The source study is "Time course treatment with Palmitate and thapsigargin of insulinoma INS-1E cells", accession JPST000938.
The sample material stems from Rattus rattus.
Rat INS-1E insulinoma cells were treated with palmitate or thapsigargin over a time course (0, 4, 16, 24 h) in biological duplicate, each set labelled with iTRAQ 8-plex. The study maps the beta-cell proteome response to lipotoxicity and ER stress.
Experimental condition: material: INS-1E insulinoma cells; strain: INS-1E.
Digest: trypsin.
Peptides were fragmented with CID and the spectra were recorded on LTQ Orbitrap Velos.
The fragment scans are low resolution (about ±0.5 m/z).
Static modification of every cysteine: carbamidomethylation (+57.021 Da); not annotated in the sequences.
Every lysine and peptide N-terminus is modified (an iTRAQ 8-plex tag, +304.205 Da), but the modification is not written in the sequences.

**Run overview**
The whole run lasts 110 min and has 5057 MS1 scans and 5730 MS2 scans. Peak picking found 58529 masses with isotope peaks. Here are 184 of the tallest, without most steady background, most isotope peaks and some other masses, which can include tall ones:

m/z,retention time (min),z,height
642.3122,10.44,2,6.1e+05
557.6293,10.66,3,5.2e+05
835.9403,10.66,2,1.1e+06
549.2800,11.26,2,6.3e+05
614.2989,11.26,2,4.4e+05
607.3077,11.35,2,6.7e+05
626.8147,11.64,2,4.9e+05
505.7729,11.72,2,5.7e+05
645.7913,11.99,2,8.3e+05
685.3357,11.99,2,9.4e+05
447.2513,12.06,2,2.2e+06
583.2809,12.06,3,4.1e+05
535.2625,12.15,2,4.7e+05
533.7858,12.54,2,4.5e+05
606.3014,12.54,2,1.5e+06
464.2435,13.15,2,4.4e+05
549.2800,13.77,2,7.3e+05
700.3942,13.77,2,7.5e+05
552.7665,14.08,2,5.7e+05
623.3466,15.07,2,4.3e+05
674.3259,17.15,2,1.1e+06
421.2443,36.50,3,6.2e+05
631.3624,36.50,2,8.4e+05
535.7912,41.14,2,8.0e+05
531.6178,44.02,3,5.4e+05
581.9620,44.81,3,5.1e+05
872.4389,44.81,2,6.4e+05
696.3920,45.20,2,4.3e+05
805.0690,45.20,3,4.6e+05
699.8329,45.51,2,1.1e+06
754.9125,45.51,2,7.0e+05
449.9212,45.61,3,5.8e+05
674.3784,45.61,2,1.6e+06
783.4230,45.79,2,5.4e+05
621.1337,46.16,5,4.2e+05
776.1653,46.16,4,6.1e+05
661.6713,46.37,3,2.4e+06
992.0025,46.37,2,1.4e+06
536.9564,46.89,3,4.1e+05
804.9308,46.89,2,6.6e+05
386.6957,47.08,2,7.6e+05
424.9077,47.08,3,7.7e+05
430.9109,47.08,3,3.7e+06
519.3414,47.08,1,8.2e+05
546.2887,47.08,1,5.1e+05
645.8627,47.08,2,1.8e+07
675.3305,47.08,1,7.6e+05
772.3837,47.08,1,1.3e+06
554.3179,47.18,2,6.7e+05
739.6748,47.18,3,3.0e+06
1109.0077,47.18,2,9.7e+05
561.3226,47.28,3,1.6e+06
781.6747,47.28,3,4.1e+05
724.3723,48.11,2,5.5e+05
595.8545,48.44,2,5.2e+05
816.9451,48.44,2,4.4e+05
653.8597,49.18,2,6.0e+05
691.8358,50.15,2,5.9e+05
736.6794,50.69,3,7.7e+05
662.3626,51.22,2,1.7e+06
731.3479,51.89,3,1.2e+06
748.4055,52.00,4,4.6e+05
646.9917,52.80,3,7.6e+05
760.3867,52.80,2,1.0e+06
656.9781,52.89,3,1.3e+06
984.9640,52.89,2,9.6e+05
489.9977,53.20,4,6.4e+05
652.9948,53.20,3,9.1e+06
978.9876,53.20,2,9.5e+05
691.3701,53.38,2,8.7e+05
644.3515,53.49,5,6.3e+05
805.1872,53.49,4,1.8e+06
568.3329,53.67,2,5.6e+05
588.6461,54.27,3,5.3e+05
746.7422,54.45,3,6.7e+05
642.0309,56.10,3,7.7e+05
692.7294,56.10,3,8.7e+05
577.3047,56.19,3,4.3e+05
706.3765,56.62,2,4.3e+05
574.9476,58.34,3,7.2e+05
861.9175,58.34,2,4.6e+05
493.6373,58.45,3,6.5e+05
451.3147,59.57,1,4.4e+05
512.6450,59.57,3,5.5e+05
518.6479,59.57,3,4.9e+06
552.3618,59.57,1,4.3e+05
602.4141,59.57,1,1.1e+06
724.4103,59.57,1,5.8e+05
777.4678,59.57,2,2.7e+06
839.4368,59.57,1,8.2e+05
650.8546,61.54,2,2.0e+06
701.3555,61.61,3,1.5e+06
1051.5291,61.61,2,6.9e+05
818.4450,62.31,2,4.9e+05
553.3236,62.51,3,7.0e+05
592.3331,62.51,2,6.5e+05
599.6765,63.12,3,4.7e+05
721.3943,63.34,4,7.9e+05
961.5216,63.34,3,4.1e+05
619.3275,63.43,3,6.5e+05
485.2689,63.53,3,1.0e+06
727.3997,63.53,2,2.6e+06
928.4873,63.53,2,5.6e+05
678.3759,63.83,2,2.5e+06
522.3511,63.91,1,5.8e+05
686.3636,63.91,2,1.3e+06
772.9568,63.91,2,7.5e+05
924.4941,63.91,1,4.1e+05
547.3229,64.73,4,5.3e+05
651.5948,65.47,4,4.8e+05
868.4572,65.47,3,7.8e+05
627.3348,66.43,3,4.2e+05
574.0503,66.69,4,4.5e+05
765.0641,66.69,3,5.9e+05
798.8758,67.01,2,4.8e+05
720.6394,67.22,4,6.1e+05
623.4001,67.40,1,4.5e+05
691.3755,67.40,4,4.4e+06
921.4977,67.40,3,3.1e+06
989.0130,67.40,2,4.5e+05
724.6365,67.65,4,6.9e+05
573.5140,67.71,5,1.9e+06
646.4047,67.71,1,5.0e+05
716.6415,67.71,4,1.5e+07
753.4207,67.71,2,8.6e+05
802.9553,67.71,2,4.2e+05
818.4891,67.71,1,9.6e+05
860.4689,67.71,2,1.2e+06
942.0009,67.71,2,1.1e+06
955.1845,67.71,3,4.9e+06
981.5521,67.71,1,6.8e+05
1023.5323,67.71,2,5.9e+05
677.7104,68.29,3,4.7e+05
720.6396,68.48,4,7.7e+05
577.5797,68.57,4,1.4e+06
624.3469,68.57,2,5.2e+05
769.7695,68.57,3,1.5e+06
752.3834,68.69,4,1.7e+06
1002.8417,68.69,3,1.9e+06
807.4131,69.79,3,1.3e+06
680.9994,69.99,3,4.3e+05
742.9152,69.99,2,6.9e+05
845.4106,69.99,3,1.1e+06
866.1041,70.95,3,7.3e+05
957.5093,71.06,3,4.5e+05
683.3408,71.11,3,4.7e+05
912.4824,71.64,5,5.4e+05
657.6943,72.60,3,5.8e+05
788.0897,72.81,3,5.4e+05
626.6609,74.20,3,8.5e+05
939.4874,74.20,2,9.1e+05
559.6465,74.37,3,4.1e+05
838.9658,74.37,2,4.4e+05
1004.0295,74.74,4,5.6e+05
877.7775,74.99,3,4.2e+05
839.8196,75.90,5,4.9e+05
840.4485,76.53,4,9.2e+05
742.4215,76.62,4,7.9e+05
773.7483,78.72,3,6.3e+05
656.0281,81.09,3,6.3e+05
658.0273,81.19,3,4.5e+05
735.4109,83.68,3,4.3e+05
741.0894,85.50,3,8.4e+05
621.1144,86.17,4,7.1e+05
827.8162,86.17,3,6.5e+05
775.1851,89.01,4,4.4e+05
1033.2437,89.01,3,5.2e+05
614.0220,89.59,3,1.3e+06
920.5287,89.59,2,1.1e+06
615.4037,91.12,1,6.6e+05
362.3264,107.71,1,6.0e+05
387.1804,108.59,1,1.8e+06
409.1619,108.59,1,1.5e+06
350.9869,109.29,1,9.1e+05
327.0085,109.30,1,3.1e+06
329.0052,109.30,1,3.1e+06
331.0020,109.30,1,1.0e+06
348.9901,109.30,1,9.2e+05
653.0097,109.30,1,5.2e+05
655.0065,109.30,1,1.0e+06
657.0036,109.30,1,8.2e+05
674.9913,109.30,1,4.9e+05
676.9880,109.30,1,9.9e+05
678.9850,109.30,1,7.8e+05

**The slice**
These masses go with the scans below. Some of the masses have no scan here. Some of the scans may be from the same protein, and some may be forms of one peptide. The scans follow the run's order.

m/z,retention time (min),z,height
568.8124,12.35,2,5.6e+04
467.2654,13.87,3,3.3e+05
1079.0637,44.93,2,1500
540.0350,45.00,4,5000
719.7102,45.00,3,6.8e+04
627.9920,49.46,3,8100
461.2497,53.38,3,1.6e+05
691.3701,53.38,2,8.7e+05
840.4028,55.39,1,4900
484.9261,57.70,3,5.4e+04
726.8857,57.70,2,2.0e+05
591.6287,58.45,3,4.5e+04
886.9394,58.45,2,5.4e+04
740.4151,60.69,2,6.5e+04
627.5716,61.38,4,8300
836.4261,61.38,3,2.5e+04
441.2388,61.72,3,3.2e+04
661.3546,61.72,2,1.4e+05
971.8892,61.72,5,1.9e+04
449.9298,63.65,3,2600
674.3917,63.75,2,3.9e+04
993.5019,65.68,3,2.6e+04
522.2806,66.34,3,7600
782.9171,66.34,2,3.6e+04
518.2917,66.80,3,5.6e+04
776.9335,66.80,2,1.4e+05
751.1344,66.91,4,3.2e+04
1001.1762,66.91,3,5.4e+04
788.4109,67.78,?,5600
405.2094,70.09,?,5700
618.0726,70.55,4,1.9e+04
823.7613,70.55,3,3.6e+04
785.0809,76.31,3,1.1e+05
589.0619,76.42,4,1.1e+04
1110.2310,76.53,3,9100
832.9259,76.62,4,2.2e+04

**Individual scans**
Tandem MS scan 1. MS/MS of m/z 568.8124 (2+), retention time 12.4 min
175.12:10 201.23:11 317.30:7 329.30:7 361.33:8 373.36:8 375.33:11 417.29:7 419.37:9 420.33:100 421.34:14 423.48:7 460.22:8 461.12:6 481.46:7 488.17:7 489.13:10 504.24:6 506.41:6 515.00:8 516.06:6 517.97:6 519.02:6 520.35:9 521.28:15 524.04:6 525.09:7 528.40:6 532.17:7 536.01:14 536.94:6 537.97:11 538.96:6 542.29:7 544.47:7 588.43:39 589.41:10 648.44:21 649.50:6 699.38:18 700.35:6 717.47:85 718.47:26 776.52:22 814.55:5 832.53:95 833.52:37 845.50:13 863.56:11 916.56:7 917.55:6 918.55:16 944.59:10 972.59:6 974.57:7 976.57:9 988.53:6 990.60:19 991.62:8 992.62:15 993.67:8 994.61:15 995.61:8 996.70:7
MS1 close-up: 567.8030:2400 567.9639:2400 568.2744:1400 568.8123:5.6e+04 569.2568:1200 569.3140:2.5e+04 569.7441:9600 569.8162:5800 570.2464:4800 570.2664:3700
Peak identities: y1 175.12 | y3 361.33 | y5 588.43 | y6 717.47 | b1 420.33 | b3 648.44 | b4 776.52 | b5 863.56 | b5-H2O 845.50 | b6-H2O 944.59 | a2 521.28 | b1 13C 421.34 | y5 13C 589.41 | b3 13C 649.50 | y6 13C 718.47
Shortlist:
1. DEVQSVR (99%)
Source protein: ATP-dependent RNA helicase DHX33 (Dhx33, A6HGB4, Rattus norvegicus)

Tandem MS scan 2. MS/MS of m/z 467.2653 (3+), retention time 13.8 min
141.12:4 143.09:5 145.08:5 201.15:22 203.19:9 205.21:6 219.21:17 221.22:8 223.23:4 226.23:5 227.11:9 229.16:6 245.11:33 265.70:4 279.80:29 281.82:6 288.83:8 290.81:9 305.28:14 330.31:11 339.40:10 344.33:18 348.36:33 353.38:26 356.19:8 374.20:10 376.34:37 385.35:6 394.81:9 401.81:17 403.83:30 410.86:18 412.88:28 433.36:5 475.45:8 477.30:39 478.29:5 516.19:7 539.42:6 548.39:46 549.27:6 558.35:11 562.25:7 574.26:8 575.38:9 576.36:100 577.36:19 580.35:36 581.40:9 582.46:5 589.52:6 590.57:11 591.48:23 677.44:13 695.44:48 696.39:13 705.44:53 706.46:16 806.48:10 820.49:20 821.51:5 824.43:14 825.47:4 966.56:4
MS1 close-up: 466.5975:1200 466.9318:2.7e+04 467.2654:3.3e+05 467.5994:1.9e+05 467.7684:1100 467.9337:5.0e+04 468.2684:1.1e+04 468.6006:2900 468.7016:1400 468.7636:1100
Peak identities: y1²⁺ 226.23 | y2 580.35 | y2²⁺ 290.81 | y3 695.44 | y4 824.43 | y4²⁺ 412.88 | b1 376.34 | b2 477.30 | b3 576.36 | b3²⁺ 288.83 | b4 705.44 | b4²⁺ 353.38 | b5 820.49 | b5²⁺ 410.86 | b6²⁺ 475.45 | y1-H2O 433.36 | y4-H2O 806.48 | y4-H2O²⁺ 403.83 | b3-H2O 558.35 | b4-H2O²⁺ 344.33 | b5-H2O²⁺ 401.81 | a3 548.39 | a1 or y3²⁺ 348.36 | y3-H2O or a4 677.44 | b2 13C 478.29 | b3 13C 577.36 | y2 13C 581.40 | y3 13C 696.39 | b4 13C 706.46 | b5 13C 821.51 | y4 13C 825.47
Shortlist:
1. ATVEDEK (99%)
Source protein: Heat shock cognate 71 kDa protein (Hspa8, P63018, Rattus norvegicus)

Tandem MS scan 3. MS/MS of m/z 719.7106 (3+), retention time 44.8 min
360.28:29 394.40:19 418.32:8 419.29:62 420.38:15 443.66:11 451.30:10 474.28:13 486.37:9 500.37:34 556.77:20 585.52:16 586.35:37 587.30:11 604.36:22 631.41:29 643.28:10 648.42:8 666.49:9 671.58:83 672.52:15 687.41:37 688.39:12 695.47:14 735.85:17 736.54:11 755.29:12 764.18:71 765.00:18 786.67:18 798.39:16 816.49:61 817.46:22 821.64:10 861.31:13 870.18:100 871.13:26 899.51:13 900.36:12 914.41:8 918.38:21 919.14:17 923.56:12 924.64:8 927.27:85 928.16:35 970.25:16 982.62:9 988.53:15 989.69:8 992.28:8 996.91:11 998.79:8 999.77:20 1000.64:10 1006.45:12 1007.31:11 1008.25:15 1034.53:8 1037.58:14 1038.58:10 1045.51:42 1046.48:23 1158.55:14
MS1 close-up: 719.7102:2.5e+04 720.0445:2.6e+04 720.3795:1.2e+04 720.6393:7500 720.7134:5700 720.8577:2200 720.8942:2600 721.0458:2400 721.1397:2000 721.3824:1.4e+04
Peak identities: y3 360.28 | y5 586.35 | y6 687.41 | y7 816.49 | y9 988.53 | y10 1045.51 | y11 1158.55 | y14²⁺ 764.18 | y15²⁺ 821.64 | y16²⁺ 870.18 | b1 419.29 | b3 631.41 | b4²⁺ 394.40 | b6²⁺ 500.37 | b8²⁺ 585.52 | b10²⁺ 671.58 | b12²⁺ 786.67 | b14²⁺ 899.51 | b16²⁺ 992.28 | y7-H2O 798.39 | b6-NH3 982.62 | b1 13C 420.38 | y5 13C 587.30 | y6 13C 688.39 | y7 13C 817.46 | y9 13C 989.69 | y10 13C 1046.48
Shortlist:
1. NPDRVLIGGDETPEGQR (99%)
Source protein: UDP-glucose 6-dehydrogenase (Ugdh, O70199, Rattus norvegicus)

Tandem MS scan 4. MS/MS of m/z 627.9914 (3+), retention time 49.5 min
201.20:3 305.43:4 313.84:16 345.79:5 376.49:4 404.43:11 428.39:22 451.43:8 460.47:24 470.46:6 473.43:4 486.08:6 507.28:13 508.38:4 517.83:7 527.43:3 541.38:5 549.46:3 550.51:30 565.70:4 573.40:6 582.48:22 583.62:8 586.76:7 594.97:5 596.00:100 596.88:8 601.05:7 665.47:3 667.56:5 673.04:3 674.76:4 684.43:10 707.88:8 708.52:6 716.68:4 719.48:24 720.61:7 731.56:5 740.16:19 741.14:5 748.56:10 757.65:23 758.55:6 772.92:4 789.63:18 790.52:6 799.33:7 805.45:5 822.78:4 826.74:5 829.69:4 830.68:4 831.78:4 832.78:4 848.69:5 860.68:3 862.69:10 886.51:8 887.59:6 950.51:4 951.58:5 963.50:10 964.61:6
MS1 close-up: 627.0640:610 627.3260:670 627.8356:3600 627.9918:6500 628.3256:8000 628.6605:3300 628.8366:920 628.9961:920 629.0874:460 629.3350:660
Peak identities: y6 805.45 | y7²⁺ 460.47 | y8²⁺ 517.83 | y9²⁺ 582.48 | y12²⁺ 740.16 | b1 404.43 | b4 719.48 | b6 963.50 | b4 13C 720.61 | b6 13C 964.61
Shortlist:
1. VSLDEDNDRLM(+15.99)VR (99%)
Source protein: Seizure 6-like protein 2 (Sez6l2, A6I9J3, Rattus norvegicus)

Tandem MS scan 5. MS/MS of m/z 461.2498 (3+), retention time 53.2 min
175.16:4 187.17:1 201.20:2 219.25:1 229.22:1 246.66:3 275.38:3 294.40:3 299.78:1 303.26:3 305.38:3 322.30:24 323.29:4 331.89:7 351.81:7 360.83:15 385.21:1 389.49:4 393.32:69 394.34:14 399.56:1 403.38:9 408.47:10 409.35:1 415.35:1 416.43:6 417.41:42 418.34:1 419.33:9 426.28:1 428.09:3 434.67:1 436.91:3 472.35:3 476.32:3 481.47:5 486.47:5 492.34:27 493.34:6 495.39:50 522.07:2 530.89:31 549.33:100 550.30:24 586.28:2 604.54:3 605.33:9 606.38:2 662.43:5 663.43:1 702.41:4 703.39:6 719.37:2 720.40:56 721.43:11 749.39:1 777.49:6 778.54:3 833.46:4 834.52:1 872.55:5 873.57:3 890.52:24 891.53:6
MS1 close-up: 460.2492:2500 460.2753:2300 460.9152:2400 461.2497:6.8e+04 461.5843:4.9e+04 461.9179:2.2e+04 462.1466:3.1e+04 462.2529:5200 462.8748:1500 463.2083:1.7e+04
Peak identities: y1 175.16 | y2 322.30 | y3 393.32 | y4 492.34 | y4²⁺ 246.66 | y5 549.33 | y5²⁺ 275.38 | y6 662.43 | y6²⁺ 331.89 | y7 777.49 | y7²⁺ 389.49 | b1 419.33 | b2 476.32 | b3 605.33 | b4 720.40 | b4²⁺ 360.83 | b5 833.46 | b5²⁺ 417.41 | b6 890.52 | b7²⁺ 495.39 | b8²⁺ 530.89 | b9²⁺ 604.54 | b4-H2O 702.41 | b4-NH3 703.39 | b5-H2O²⁺ 408.47 | b6-H2O 872.55 | y3 13C 394.34 | y4 13C 493.34 | y5 13C 550.30 | b3 13C 606.38 | y6 13C 663.43 | b4 13C 721.43 | y7 13C 778.54 | b5 13C 834.52 | b6-H2O 13C 873.57 | b6 13C 891.53
Shortlist:
1. NGEDLGVAFR (99%)
Source protein: Heterogeneous nuclear ribonucleoprotein U-like protein 2 (Hnrnpul2, A6HZV0, Rattus norvegicus)

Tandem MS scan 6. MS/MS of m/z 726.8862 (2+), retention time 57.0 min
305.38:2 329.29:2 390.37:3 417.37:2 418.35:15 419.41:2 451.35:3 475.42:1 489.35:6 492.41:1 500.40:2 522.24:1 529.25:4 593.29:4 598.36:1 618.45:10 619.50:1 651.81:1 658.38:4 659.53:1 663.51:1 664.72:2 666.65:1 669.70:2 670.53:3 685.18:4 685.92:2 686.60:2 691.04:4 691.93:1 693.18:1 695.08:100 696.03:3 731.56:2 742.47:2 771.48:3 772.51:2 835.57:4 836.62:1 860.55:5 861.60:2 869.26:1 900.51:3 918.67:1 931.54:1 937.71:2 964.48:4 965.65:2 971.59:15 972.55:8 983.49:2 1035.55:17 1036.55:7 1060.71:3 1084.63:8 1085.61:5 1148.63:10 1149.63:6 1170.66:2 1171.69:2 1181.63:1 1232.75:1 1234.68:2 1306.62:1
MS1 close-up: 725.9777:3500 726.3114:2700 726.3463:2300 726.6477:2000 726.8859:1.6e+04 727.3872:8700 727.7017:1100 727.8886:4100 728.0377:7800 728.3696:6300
Peak identities: y4 522.24 | y5 593.29 | y7 835.57 | y8 964.48 | y9 1035.55 | b1 418.35 | b2 489.35 | b3 618.45 | b4 731.56 | b5 860.55 | b6 931.54 | b7 1060.71 | a1 390.37 | b1 13C 419.41 | b3 13C 619.50 | y7 13C 836.62 | b5 13C 861.60 | y8 13C 965.65 | y9 13C 1036.55
Shortlist:
1. IAEIEAEM(+15.99)AR (99%)
Source protein: Developmentally-regulated GTP-binding protein 1 (Drg1, Q5I0F0, Rattus norvegicus)

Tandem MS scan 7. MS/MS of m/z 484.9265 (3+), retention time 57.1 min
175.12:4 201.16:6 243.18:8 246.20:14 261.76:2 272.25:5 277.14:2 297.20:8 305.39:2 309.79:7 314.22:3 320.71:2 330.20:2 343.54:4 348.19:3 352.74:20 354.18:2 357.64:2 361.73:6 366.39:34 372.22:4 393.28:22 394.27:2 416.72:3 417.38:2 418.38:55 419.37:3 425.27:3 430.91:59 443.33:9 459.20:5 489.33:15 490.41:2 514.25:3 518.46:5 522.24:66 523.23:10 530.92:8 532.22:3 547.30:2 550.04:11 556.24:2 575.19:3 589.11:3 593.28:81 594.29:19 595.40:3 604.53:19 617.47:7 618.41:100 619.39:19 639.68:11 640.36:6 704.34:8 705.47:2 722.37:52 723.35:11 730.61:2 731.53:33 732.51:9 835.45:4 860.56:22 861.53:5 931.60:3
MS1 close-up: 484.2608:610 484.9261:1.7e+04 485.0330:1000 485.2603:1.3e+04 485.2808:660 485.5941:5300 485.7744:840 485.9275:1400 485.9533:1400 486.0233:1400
Same neutral mass as scan 6, at another charge and at about the same time. The peaks in common include scan 6's b2, b3, b4, b5, b6, y4, y5 and y7.
Peak identities: y1 175.12 | y2 246.20 | y3 393.28 | y4 522.24 | y5 593.28 | y5²⁺ 297.20 | y6 722.37 | y6²⁺ 361.73 | y7 835.45 | y9²⁺ 518.46 | b2 489.33 | b3 618.41 | b4 731.53 | b4²⁺ 366.39 | b5 860.56 | b5²⁺ 430.91 | b6 931.60 | b7²⁺ 530.92 | b8²⁺ 604.53 | b9²⁺ 639.68 | y6-H2O 704.34 | y6-H2O²⁺ 352.74 | b1 or y7²⁺ 418.38 | y3 13C 394.27 | b2 13C 490.41 | y4 13C 523.23 | y5 13C 594.29 | b3 13C 619.39 | y6-H2O 13C 705.47 | y6 13C 723.35 | b4 13C 732.51 | b5 13C 861.53
Shortlist:
1. IAEIEAEM(+15.99)AR (99%)
Source protein: Developmentally-regulated GTP-binding protein 1 (Drg1, Q5I0F0, Rattus norvegicus)

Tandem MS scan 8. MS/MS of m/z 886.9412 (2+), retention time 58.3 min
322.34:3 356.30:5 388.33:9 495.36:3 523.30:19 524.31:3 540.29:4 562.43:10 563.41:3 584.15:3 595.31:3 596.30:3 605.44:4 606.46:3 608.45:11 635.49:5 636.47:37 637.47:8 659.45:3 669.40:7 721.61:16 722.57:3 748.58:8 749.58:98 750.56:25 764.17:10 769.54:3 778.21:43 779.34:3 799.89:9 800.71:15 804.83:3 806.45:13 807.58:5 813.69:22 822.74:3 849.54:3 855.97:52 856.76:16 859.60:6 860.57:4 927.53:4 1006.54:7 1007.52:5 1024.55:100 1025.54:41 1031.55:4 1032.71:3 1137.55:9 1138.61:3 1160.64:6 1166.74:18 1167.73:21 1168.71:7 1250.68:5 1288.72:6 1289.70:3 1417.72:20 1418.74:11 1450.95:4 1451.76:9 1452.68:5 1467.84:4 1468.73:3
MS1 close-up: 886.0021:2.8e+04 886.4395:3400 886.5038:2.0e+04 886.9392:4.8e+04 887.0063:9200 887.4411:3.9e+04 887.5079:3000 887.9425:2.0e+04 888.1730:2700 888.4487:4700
Peak identities: y3 356.30 | y8 927.53 | y9 1024.55 | y10 1137.55 | y11 1250.68 | b1 523.30 | b2 636.47 | b3 749.58 | b6 1031.55 | b7 1160.64 | b8 1288.72 | b9 1417.72 | b10²⁺ 778.21 | b11²⁺ 813.69 | y5-H2O 595.31 | y9-H2O 1006.54 | a1 495.36 | a2 608.45 | a3 721.61 | b1 13C 524.31 | b2 13C 637.47 | b3 13C 750.56 | y9 13C 1025.54 | b6 13C 1032.71 | y10 13C 1138.61 | b8 13C 1289.70 | b9 13C 1418.74
Shortlist:
1. W(+31.99)LIPGQEQEHAE (90%)
Source protein: Thioredoxin domain-containing protein 15 (Txndc15, Q5BJT4, Rattus norvegicus)

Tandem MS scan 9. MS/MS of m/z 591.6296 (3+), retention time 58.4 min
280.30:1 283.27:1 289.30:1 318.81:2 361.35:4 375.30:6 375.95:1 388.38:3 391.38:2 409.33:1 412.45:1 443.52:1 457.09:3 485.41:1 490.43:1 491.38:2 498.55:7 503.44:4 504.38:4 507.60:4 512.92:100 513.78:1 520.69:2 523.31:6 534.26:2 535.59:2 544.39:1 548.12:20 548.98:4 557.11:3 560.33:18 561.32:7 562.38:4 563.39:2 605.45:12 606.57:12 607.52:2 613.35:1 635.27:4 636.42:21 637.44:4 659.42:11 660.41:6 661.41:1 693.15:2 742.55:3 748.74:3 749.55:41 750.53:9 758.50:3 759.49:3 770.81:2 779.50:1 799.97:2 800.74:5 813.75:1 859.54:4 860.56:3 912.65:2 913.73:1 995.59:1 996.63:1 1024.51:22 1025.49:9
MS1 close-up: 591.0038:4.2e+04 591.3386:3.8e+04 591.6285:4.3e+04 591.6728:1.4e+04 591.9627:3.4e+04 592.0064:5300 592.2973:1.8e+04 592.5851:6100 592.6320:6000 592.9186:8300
The same neutral mass as scan 8, at another charge and at about the same time. The peaks in common include scan 8's b1, b2, b3 and y9.
Peak identities: y6 742.55 | y9 1024.51 | y9²⁺ 512.92 | b1 523.31 | b2 636.42 | b3 749.55 | y10-H2O²⁺ 560.33 | b2 13C 637.44 | b3 13C 750.53 | y9 13C 1025.49
Shortlist:
1. W(+31.99)LIPGQEQEHAE (90%)
Source protein: Thioredoxin domain-containing protein 15 (Txndc15, Q5BJT4, Rattus norvegicus)

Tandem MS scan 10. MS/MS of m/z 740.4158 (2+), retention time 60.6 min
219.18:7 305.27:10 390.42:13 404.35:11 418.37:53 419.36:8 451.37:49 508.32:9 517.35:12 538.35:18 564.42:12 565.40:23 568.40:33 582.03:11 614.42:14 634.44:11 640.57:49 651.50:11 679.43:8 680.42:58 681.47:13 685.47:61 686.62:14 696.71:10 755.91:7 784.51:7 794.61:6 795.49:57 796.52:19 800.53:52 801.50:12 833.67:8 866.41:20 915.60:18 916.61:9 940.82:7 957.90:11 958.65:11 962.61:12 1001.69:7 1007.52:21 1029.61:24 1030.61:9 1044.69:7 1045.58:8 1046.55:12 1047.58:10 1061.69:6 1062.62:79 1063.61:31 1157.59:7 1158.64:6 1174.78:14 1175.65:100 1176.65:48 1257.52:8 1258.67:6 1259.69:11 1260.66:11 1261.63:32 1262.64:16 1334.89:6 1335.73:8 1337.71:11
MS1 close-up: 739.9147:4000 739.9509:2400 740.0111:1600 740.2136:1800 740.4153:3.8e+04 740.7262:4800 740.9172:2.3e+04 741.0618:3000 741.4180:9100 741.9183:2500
Peak identities: y1 451.37 | y2 614.42 | y3 685.47 | y4 800.53 | y5 915.60 | y6 1062.62 | b1 418.37 | b2 565.40 | b3 680.42 | b4 795.49 | b5 866.41 | b6 1029.61 | y6-H2O 1044.69 | y6-NH3 1045.58 | a1 390.42 | a6 1001.69 | b1 13C 419.36 | b3 13C 681.47 | y3 13C 686.62 | b4 13C 796.52 | y4 13C 801.50 | y5 13C 916.61 | b6 13C 1030.61 | y6 13C 1063.61
Shortlist:
1. IFDDAYK (99%)
Source protein: Vesicle-fusing ATPase (Nsf, Q9QUL6, Rattus norvegicus)

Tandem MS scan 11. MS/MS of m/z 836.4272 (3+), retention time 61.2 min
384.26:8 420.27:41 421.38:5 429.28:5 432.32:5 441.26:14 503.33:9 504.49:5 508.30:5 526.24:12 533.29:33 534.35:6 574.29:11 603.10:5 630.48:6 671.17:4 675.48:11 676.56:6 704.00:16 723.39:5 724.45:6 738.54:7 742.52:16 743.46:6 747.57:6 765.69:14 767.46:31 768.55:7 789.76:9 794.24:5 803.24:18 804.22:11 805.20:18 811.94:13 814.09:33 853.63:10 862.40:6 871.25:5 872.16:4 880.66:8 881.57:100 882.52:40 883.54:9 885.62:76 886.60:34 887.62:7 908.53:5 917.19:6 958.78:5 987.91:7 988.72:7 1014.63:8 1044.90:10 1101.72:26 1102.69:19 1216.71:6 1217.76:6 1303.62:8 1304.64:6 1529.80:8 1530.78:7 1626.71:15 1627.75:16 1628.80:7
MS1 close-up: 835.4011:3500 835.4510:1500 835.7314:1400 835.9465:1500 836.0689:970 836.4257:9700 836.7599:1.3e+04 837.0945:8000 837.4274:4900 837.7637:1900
Peak identities: y4 432.32 | y5 503.33 | y6 574.29 | y7 675.48 | y9 885.62 | y10 1014.63 | y11 1101.72 | y12 1216.71 | y13 1303.62 | y15 1529.80 | y15²⁺ 765.69 | y16 1626.71 | y16²⁺ 814.09 | y17²⁺ 871.25 | y19²⁺ 987.91 | y20²⁺ 1044.90 | b1 420.27 | b2 533.29 | b3 630.48 | b4 767.46 | b4²⁺ 384.26 | b5 881.57 | b5²⁺ 441.26 | b8²⁺ 603.10 | b10²⁺ 704.00 | b11²⁺ 747.57 | b12²⁺ 811.94 | b14²⁺ 917.19 | y16-H2O²⁺ 805.20 | b11-H2O²⁺ 738.54 | a5 853.63 | b1 13C 421.38 | b2 13C 534.35 | b4 13C 768.55 | b5 13C 882.52 | y9 13C 886.60 | y11 13C 1102.69 | y13 13C 1304.64 | y15 13C 1530.78 | y16 13C 1627.75
Shortlist:
1. DLPHNPPESDSEPLTAALSGR (99%)
Source protein: Cadherin-related family member 2 (Cdhr2, D3ZAN2, Rattus norvegicus)

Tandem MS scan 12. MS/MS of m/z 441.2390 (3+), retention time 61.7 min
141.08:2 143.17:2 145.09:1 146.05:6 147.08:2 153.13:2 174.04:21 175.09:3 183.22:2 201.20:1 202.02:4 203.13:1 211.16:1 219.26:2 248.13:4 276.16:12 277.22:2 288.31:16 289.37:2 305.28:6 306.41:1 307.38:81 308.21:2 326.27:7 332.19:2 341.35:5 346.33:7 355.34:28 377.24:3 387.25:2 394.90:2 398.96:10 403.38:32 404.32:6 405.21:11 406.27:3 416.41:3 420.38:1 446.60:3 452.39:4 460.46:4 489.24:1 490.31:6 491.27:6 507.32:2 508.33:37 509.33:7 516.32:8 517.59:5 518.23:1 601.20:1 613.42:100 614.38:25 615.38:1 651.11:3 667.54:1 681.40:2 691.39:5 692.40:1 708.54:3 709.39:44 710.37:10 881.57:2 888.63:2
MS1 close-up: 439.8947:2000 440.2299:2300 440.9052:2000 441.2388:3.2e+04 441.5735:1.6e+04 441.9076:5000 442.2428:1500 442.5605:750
Peak identities: y2 288.31 | y3 403.38 | y4 516.32 | y5 613.42 | y5²⁺ 307.38 | y6²⁺ 416.41 | y7 888.63 | b3 709.39 | b3²⁺ 355.34 | b5²⁺ 460.46 | b3-H2O 691.39 | y3 13C 404.32 | y5 13C 614.38 | b3-H2O 13C 692.40 | b3 13C 710.37
Shortlist:
1. EGW(+31.99)PLDIR (90%)
Source protein: Aconitate hydratase, mitochondrial (Aco2, Q9ER34, Rattus norvegicus)

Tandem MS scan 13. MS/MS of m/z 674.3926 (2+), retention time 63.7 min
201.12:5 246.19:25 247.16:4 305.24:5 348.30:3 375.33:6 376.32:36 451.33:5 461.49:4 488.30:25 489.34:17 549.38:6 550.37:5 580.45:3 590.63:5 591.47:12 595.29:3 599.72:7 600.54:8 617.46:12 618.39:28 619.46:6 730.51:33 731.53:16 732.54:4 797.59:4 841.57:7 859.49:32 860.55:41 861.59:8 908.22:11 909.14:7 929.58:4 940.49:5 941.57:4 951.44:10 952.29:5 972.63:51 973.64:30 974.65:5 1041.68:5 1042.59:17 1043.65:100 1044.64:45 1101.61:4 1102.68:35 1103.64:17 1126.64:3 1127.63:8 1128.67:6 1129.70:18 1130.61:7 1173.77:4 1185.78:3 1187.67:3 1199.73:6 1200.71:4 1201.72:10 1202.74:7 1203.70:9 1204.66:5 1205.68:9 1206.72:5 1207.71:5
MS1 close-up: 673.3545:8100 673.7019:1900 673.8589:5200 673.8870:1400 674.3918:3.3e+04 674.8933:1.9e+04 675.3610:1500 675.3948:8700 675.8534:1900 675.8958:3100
Peak identities: y2 246.19 | y3 375.33 | y4 488.30 | y5 617.46 | y6 730.51 | y7 859.49 | y8 972.63 | b1 376.32 | b2 489.34 | b3 618.39 | b4 731.53 | b5 860.55 | b6 973.64 | b7 1102.68 | b8 1173.77 | y7-H2O 841.57 | b3-H2O 600.54 | a1 348.30 | a2 461.49 | b3 13C 619.46 | b4 13C 732.54 | b5 13C 861.59 | b6 13C 974.65 | b7 13C 1103.64
Shortlist:
1. ALELELEAR (99%)
Source protein: Coiled-coil domain containing 92B (Ccdc92b, A0A8I6AFF9, Rattus norvegicus)

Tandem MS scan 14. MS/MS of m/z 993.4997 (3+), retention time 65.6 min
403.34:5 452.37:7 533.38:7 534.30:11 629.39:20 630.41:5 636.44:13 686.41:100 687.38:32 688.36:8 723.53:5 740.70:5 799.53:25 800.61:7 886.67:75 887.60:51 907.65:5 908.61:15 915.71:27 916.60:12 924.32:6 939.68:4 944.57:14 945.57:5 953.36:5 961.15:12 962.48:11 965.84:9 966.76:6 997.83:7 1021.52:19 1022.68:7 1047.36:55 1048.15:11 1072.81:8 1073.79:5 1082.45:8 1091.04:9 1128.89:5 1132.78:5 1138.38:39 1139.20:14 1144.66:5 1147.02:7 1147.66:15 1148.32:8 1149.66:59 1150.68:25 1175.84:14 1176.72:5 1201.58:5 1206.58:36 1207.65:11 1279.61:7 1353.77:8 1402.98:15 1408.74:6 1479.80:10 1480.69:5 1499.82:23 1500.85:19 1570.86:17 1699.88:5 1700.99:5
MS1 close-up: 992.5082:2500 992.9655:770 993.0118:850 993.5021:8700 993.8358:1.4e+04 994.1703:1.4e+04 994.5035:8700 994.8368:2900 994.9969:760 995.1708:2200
Peak identities: y3 403.34 | y5 629.39 | y6 686.41 | y7 799.53 | y8 886.67 | y11 1279.61 | y12 1408.74 | y13 1479.80 | y13²⁺ 740.70 | y17²⁺ 915.71 | y21²⁺ 1128.89 | b1 452.37 | b3 636.44 | b4 723.53 | b6 908.61 | b7 1021.52 | b8 1149.66 | b9 1206.58 | b12 1499.82 | b13 1570.86 | b14 1699.88 | b16²⁺ 997.83 | b17²⁺ 1047.36 | b20²⁺ 1175.84 | b24²⁺ 1402.98 | b8-NH3 1132.78 | b19-H2O²⁺ 1138.38 | y5 13C 630.41 | y6 13C 687.38 | y7 13C 800.61 | y8 13C 887.60 | b7 13C 1022.68 | b8 13C 1150.68 | b9 13C 1207.65 | y13 13C 1480.69 | b12 13C 1500.85 | b14 13C 1700.99
Shortlist:
1. M(+15.99)ALSGQLQGPPVAEMM(+31.99)VSLGPEEVR (55%)
2. M(+15.99)ALSGQLQGPPVAEM(+31.99)MVSLGPEEVR (35%)
Same sequence; the site is what is uncertain.
Source protein: Nondiscriminating glutamyl-tRNA synthetase EARS2, mitochondrial (Ears2, M0RAI4, Rattus norvegicus)

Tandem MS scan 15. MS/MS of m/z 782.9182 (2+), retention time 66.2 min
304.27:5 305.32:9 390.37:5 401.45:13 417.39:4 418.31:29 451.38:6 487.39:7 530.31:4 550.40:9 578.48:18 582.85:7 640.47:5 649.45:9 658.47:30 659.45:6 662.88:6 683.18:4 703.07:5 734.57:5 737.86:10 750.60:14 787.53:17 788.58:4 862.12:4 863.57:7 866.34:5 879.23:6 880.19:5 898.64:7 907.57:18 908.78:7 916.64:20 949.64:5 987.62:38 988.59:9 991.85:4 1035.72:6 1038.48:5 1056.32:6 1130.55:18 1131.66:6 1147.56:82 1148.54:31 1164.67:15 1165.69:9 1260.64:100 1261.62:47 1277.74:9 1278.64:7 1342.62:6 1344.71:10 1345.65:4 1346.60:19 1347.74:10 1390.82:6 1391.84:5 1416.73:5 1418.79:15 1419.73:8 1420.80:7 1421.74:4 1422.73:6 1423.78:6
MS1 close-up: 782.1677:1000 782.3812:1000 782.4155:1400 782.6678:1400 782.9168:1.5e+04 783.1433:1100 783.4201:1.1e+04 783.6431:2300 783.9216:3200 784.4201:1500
Peak identities: y3 401.45 | y4 530.31 | y5 658.47 | y6 787.53 | y7 916.64 | y8 987.62 | y9 1147.56 | b1 418.31 | b2 578.48 | b3 649.45 | b5 907.57 | b6 1035.72 | b7 1164.67 | b8 1277.74 | b9 1390.82 | y5-H2O 640.47 | y7-H2O 898.64 | y9-NH3 1130.55 | b8-NH3 1260.64 | a1 390.37 | a2 550.40 | a4 750.60 | y5 13C 659.45 | y6 13C 788.58 | y8 13C 988.59 | y9-NH3 13C 1131.66 | y9 13C 1148.54 | b7 13C 1165.69 | b8-NH3 13C 1261.62 | b8 13C 1278.64 | b9 13C 1391.84
Shortlist:
1. LCAEEQELLR (99%)
Source protein: CDC16 cell division cycle 16 homolog (S. cerevisiae) (Cdc16, Q4V884, Rattus norvegicus)

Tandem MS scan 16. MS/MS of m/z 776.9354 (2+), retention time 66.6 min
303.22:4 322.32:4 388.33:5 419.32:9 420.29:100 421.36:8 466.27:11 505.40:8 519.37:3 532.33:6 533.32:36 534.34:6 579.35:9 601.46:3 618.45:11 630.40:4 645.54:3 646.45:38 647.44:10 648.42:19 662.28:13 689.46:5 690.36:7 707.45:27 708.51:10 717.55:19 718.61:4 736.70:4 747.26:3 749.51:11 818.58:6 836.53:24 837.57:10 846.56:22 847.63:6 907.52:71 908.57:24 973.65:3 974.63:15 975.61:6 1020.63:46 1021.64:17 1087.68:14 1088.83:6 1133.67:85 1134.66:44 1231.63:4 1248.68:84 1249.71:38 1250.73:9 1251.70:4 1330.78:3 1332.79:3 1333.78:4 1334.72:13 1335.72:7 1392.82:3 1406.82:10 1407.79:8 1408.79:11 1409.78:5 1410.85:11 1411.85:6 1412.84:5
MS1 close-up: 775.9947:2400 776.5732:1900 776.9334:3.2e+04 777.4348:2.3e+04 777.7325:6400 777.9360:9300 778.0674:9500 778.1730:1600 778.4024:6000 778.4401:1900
Peak identities: y3 303.22 | y4 466.27 | y5 579.35 | y6 707.45 | y7 836.53 | y8 907.52 | y9 1020.63 | y10 1133.67 | b1 420.29 | b2 533.32 | b3 646.45 | b4 717.55 | b5 846.56 | b6 974.63 | b7 1087.68 | y6-NH3 690.36 | a2 505.40 | a3 618.45 | b1 13C 421.36 | b2 13C 534.34 | b3 13C 647.44 | y6 13C 708.51 | b4 13C 718.61 | y7 13C 837.57 | b5 13C 847.63 | y8 13C 908.57 | b6 13C 975.61 | y9 13C 1021.64 | b7 13C 1088.83 | y10 13C 1134.66
Shortlist:
1. DLLAEQLYAGR (99%)
Source protein: Protein THEM6 (Them6, Q5XIE1, Rattus norvegicus)

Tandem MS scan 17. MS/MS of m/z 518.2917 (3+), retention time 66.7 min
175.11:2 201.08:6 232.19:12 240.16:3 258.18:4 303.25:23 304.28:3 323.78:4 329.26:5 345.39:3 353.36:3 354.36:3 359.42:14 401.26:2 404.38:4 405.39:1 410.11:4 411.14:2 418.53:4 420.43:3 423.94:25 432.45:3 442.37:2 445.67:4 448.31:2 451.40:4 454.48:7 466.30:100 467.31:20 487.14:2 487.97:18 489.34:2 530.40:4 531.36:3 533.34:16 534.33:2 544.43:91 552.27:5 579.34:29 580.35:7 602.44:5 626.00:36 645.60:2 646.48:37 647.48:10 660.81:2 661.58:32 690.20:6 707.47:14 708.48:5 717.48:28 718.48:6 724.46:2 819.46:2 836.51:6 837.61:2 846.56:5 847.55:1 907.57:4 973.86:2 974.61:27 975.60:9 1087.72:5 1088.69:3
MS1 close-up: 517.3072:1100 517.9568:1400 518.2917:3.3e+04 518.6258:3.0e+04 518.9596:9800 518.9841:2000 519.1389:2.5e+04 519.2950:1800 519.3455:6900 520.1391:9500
Same neutral mass as scan 16, at another charge and at about the same time. Shared peaks include that scan's b6, b7, y3, y4, y5, y6, y7 and y8.
Peak identities: y2 232.19 | y3 303.25 | y4 466.30 | y5 579.34 | y6 707.47 | y6²⁺ 354.36 | y7 836.51 | y8 907.57 | y8²⁺ 454.48 | b1 420.43 | b2 533.34 | b3 646.48 | b4 717.48 | b4²⁺ 359.42 | b5 846.56 | b5²⁺ 423.94 | b6 974.61 | b6²⁺ 487.97 | b7 1087.72 | b7²⁺ 544.43 | b8²⁺ 626.00 | b9²⁺ 661.58 | y7-NH3 819.46 | y4 13C 467.31 | b2 13C 534.33 | y5 13C 580.35 | b3 13C 647.48 | y6 13C 708.48 | b4 13C 718.48 | y7 13C 837.61 | b5 13C 847.55 | b6 13C 975.60 | b7 13C 1088.69
Shortlist:
1. DLLAEQLYAGR (99%)
Source protein: Protein THEM6 (Them6, Q5XIE1, Rattus norvegicus)

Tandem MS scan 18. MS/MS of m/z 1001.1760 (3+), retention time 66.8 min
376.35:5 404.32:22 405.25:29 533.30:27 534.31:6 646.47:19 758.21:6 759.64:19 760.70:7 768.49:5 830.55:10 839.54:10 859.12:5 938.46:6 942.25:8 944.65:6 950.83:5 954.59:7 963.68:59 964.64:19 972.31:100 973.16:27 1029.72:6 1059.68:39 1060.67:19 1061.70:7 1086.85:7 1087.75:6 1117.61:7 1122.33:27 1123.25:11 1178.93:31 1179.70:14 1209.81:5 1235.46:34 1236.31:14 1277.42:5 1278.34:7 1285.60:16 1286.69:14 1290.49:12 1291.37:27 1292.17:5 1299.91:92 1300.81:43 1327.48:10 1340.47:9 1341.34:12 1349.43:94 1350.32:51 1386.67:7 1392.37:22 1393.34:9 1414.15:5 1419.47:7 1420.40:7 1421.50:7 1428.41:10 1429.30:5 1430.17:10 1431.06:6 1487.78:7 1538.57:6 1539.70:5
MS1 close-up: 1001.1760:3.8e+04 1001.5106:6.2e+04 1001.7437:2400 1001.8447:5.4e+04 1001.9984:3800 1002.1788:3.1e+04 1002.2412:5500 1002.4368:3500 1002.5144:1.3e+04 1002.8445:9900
Peak identities: y3 405.25 | y6 768.49 | y7 839.54 | y8 938.46 | y11 1285.60 | y12 1386.67 | y13 1487.78 | y17²⁺ 972.31 | y18²⁺ 1029.72 | y20²⁺ 1122.33 | y21²⁺ 1178.93 | y22²⁺ 1235.46 | y23²⁺ 1299.91 | b1 404.32 | b2 533.30 | b3 646.47 | b4 759.64 | b5 830.55 | b6 944.65 | b7 1059.68 | b13²⁺ 859.12 | b18²⁺ 1117.61 | b22²⁺ 1349.43 | b23²⁺ 1414.15 | a1 376.35 | b2 13C 534.31 | b4 13C 760.70 | b7 13C 1060.67 | y11 13C 1286.69
Shortlist:
1. VEIIANDQGNRTTPSYVAFTDTER (99%)
Source protein: Heat shock cognate 71 kDa protein (Hspa8, P63018, Rattus norvegicus) (or a close relative)

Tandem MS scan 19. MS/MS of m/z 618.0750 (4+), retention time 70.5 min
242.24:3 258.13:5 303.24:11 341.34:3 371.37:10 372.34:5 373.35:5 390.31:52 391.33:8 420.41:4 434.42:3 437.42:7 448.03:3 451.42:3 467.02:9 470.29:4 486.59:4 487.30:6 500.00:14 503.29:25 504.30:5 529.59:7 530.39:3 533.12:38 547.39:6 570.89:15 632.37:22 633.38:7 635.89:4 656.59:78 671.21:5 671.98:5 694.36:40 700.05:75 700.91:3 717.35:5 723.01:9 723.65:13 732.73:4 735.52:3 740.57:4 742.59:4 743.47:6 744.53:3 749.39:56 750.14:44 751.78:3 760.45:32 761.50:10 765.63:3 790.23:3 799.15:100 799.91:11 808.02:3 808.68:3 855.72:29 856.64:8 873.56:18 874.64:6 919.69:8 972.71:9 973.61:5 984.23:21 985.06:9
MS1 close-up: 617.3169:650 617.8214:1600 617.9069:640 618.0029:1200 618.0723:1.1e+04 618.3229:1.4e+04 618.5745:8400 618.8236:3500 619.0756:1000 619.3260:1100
Peak identities: y2 303.24 | y3 390.31 | y4 503.29 | y5 632.37 | y6 760.45 | y7 873.56 | y8 972.71 | b1 434.42 | b10²⁺ 700.05 | b11²⁺ 749.39 | b12²⁺ 799.15 | b13²⁺ 855.72 | b14²⁺ 919.69 | b15²⁺ 984.23 | y6-NH3 743.47 | y3 13C 391.33 | y4 13C 504.30 | y5 13C 633.38 | y6-NH3 13C 744.53 | y6 13C 761.50 | y7 13C 874.64 | y8 13C 973.61
Shortlist:
1. EHVEVCPDAGVVIQELSQR (99%)
Source protein: Protein arginine methyltransferase NDUFAF7, mitochondrial (Ndufaf7, Q5XI79, Rattus norvegicus)

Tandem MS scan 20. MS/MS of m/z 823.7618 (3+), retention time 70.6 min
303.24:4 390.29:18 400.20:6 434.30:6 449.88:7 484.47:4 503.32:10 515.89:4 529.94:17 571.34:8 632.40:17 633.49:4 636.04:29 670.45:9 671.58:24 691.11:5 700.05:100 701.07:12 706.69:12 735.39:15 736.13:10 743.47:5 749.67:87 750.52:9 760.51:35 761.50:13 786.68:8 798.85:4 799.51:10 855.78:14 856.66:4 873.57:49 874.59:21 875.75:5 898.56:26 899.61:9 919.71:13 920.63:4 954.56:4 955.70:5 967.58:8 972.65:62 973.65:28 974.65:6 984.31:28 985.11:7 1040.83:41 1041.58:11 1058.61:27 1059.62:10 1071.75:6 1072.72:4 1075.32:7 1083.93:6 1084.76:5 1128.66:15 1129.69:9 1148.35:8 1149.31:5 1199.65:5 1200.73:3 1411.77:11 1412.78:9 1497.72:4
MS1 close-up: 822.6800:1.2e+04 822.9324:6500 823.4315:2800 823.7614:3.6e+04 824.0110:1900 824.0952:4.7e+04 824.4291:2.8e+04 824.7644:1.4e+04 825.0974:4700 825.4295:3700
The same neutral mass as scan 19, in a different charge state and at about the same time. The peaks in common include scan 19's b15²⁺, y2, y3, y4, y5, y6, y7 and y8.
Peak identities: y2 303.24 | y3 390.29 | y4 503.32 | y5 632.40 | y6 760.51 | y7 873.57 | y8 972.65 | y9 1071.75 | y10 1128.66 | y11 1199.65 | y13 1411.77 | y13²⁺ 706.69 | y14²⁺ 786.68 | b1 434.30 | b2 571.34 | b3 670.45 | b4 799.51 | b4²⁺ 400.20 | b5 898.56 | b5²⁺ 449.88 | b6 1058.61 | b6²⁺ 529.94 | b8²⁺ 636.04 | b9²⁺ 671.58 | b10²⁺ 700.05 | b11 1497.72 | b11²⁺ 749.67 | b12²⁺ 798.85 | b13²⁺ 855.78 | b14²⁺ 919.71 | b15²⁺ 984.31 | b16²⁺ 1040.83 | b18²⁺ 1148.35 | y6-NH3 743.47 | y8-H2O 954.56 | b17-H2O²⁺ 1075.32 | y5 13C 633.49 | y6 13C 761.50 | y7 13C 874.59 | b5 13C 899.61 | y8 13C 973.65 | b6 13C 1059.62 | y9 13C 1072.72 | y10 13C 1129.69 | y11 13C 1200.73 | y13 13C 1412.78
Shortlist:
1. EHVEVCPDAGVVIQELSQR (99%)
Source protein: Protein arginine methyltransferase NDUFAF7, mitochondrial (Ndufaf7, Q5XI79, Rattus norvegicus)

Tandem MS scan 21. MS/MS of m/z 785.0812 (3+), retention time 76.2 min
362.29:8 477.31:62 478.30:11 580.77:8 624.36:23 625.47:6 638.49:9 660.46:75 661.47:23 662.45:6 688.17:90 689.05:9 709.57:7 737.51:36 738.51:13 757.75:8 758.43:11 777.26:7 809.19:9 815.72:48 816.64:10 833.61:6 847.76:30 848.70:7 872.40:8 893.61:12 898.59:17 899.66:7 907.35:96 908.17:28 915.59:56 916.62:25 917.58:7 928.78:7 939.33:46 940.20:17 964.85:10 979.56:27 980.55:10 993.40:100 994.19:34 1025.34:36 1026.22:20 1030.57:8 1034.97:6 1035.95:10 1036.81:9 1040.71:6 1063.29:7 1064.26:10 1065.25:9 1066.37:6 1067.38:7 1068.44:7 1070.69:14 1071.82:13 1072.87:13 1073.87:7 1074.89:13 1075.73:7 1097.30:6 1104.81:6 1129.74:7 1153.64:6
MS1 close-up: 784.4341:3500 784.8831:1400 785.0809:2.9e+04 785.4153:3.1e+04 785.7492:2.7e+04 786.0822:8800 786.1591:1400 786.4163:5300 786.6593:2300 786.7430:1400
Peak identities: y5 660.46 | y8 979.56 | y14²⁺ 809.19 | y16²⁺ 939.33 | b1 362.29 | b2 477.31 | b3 624.36 | b4 737.51 | b10²⁺ 688.17 | b13²⁺ 847.76 | b16²⁺ 1040.71 | y6-NH3 758.43 | b2 13C 478.30 | b3 13C 625.47 | y5 13C 661.47 | b4 13C 738.51 | y8 13C 980.55
Shortlist:
1. GDFIPGLRVDGM(+15.99)DILCVR (90%)
Source protein: Pyruvate dehydrogenase E1 component subunit alpha, somatic form, mitochondrial (Pdha1, P26284, Rattus norvegicus)

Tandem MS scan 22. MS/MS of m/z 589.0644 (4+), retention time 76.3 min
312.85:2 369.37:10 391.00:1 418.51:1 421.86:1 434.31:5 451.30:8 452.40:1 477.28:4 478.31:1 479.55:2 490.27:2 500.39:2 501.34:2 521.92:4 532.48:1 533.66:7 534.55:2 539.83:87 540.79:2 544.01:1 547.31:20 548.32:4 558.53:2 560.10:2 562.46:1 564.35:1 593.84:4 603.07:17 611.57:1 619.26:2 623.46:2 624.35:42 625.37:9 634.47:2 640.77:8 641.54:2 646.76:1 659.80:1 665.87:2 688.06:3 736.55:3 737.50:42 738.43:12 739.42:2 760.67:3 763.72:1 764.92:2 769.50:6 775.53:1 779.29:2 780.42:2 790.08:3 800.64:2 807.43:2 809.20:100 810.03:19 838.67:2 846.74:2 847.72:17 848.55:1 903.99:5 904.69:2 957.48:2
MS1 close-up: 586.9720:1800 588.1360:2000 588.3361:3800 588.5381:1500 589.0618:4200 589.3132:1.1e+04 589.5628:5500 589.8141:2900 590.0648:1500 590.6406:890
The same neutral mass as scan 21, at another charge and at about the same time. The peaks in common include that scan's b2, b3, b4, b10²⁺, b13²⁺ and y14²⁺.
Peak identities: y3 434.31 | y4 547.31 | y13²⁺ 760.67 | y14²⁺ 809.20 | y14³⁺ 539.83 | b2 477.28 | b3 624.35 | b4 737.50 | b4²⁺ 369.37 | b10²⁺ 688.06 | b12²⁺ 790.08 | b13²⁺ 847.72 | b14²⁺ 903.99 | b2 13C 478.31 | y4 13C 548.32 | b3 13C 625.37 | b4 13C 738.43
Shortlist:
1. GDFIPGLRVDGM(+15.99)DILCVR (98%)
Source protein: Pyruvate dehydrogenase E1 component subunit alpha, somatic form, mitochondrial (Pdha1, P26284, Rattus norvegicus)

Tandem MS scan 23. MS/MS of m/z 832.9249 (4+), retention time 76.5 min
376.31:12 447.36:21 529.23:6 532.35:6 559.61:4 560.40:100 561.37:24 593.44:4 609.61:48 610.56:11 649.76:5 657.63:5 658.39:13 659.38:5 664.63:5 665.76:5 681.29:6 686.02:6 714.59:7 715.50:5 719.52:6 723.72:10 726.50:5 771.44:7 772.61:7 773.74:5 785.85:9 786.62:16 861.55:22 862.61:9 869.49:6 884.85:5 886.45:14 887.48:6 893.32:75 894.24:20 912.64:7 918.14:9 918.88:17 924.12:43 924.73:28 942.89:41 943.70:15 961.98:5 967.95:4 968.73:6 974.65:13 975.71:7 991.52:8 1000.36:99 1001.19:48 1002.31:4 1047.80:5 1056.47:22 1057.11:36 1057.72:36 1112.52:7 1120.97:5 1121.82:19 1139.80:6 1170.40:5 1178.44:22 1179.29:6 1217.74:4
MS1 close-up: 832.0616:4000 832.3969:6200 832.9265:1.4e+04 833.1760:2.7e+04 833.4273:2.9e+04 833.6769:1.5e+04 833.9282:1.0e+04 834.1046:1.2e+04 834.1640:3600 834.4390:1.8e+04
Peak identities: y16²⁺ 893.32 | y17²⁺ 942.89 | y18²⁺ 1000.36 | y19²⁺ 1056.47 | y21²⁺ 1178.44 | y25³⁺ 924.12 | b1 376.31 | b2 447.36 | b3 560.40 | b5 714.59 | b6 861.55 | b7 974.65 | b9 1217.74 | b9²⁺ 609.61 | a3 532.35 | y14²⁺ or y21³⁺ 785.85 | b3 13C 561.37 | b6 13C 862.61 | b7 13C 975.71
Shortlist:
1. AALPGM(+15.99)LNELDVDVNEGSLM(+15.99)ELQGHIAR (99%)
Source protein: Nucleoporin 205 (Nup205, A0A8I5ZJ67, Rattus norvegicus)

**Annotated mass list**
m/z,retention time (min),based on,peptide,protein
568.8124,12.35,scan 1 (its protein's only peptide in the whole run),DEVQSVR,Dhx33 (rests on one peptide)
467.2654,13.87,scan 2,ATVEDEK,Hspa8
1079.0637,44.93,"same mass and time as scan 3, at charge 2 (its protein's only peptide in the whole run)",NPDRVLIGGDETPEGQR,Ugdh (rests on one peptide)
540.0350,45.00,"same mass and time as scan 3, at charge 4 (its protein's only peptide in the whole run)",NPDRVLIGGDETPEGQR,Ugdh (rests on one peptide)
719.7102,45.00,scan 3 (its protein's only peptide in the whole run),NPDRVLIGGDETPEGQR,Ugdh (rests on one peptide)
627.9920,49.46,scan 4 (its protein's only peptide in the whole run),VSLDEDNDRLM(+15.99)VR,Sez6l2 (rests on one peptide)
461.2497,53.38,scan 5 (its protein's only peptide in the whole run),NGEDLGVAFR,Hnrnpul2 (rests on one peptide)
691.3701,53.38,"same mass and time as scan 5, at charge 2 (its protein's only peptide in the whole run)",NGEDLGVAFR,Hnrnpul2 (rests on one peptide)
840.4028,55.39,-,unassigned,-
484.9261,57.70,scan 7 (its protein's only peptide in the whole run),IAEIEAEM(+15.99)AR,Drg1 (rests on one peptide)
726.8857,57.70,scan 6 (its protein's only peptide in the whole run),IAEIEAEM(+15.99)AR,Drg1 (rests on one peptide)
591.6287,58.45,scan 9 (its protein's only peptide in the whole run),W(+31.99)LIPGQEQEHAE,Txndc15 (rests on one peptide)
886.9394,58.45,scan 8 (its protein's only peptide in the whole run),W(+31.99)LIPGQEQEHAE,Txndc15 (rests on one peptide)
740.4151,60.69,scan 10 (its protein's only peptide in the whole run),IFDDAYK,Nsf (rests on one peptide)
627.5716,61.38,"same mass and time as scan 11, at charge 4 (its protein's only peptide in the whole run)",DLPHNPPESDSEPLTAALSGR,Cdhr2 (rests on one peptide)
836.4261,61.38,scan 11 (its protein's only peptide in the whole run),DLPHNPPESDSEPLTAALSGR,Cdhr2 (rests on one peptide)
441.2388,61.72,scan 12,EGW(+31.99)PLDIR,Aco2
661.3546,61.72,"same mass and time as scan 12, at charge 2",EGW(+31.99)PLDIR,Aco2
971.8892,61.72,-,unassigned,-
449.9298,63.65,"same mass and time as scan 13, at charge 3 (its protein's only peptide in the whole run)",ALELELEAR,Ccdc92b (rests on one peptide)
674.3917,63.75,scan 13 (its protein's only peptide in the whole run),ALELELEAR,Ccdc92b (rests on one peptide)
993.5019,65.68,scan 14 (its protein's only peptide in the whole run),M(+15.99)ALSGQLQGPPVAEMM(+31.99)VSLGPEEVR (site uncertain),Ears2 (rests on one peptide)
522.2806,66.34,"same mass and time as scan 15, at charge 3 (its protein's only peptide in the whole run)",LCAEEQELLR,Cdc16 (rests on one peptide)
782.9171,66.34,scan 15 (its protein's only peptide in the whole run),LCAEEQELLR,Cdc16 (rests on one peptide)
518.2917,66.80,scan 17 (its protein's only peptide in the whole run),DLLAEQLYAGR,Them6 (rests on one peptide)
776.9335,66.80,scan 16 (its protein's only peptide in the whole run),DLLAEQLYAGR,Them6 (rests on one peptide)
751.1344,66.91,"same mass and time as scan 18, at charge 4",VEIIANDQGNRTTPSYVAFTDTER,Hspa8 (or a close relative)
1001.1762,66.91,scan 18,VEIIANDQGNRTTPSYVAFTDTER,Hspa8 (or a close relative)
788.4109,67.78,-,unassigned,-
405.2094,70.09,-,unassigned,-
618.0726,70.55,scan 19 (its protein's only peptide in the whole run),EHVEVCPDAGVVIQELSQR,Ndufaf7 (rests on one peptide)
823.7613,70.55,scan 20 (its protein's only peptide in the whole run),EHVEVCPDAGVVIQELSQR,Ndufaf7 (rests on one peptide)
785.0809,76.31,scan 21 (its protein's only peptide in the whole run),GDFIPGLRVDGM(+15.99)DILCVR,Pdha1 (rests on one peptide)
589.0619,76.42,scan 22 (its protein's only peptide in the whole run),GDFIPGLRVDGM(+15.99)DILCVR,Pdha1 (rests on one peptide)
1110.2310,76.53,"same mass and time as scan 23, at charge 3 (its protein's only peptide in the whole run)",AALPGM(+15.99)LNELDVDVNEGSLM(+15.99)ELQGHIAR,Nup205 (rests on one peptide)
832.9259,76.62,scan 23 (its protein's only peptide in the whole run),AALPGM(+15.99)LNELDVDVNEGSLM(+15.99)ELQGHIAR,Nup205 (rests on one peptide)

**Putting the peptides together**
- Scans 2 and 18: 2 peptides of Heat shock cognate 71 kDa protein (Hspa8, P63018, Rattus norvegicus). These scans cover residues 26-49 and 551-557 of its 646 residues. 1 of the peptides could also come from a close relative.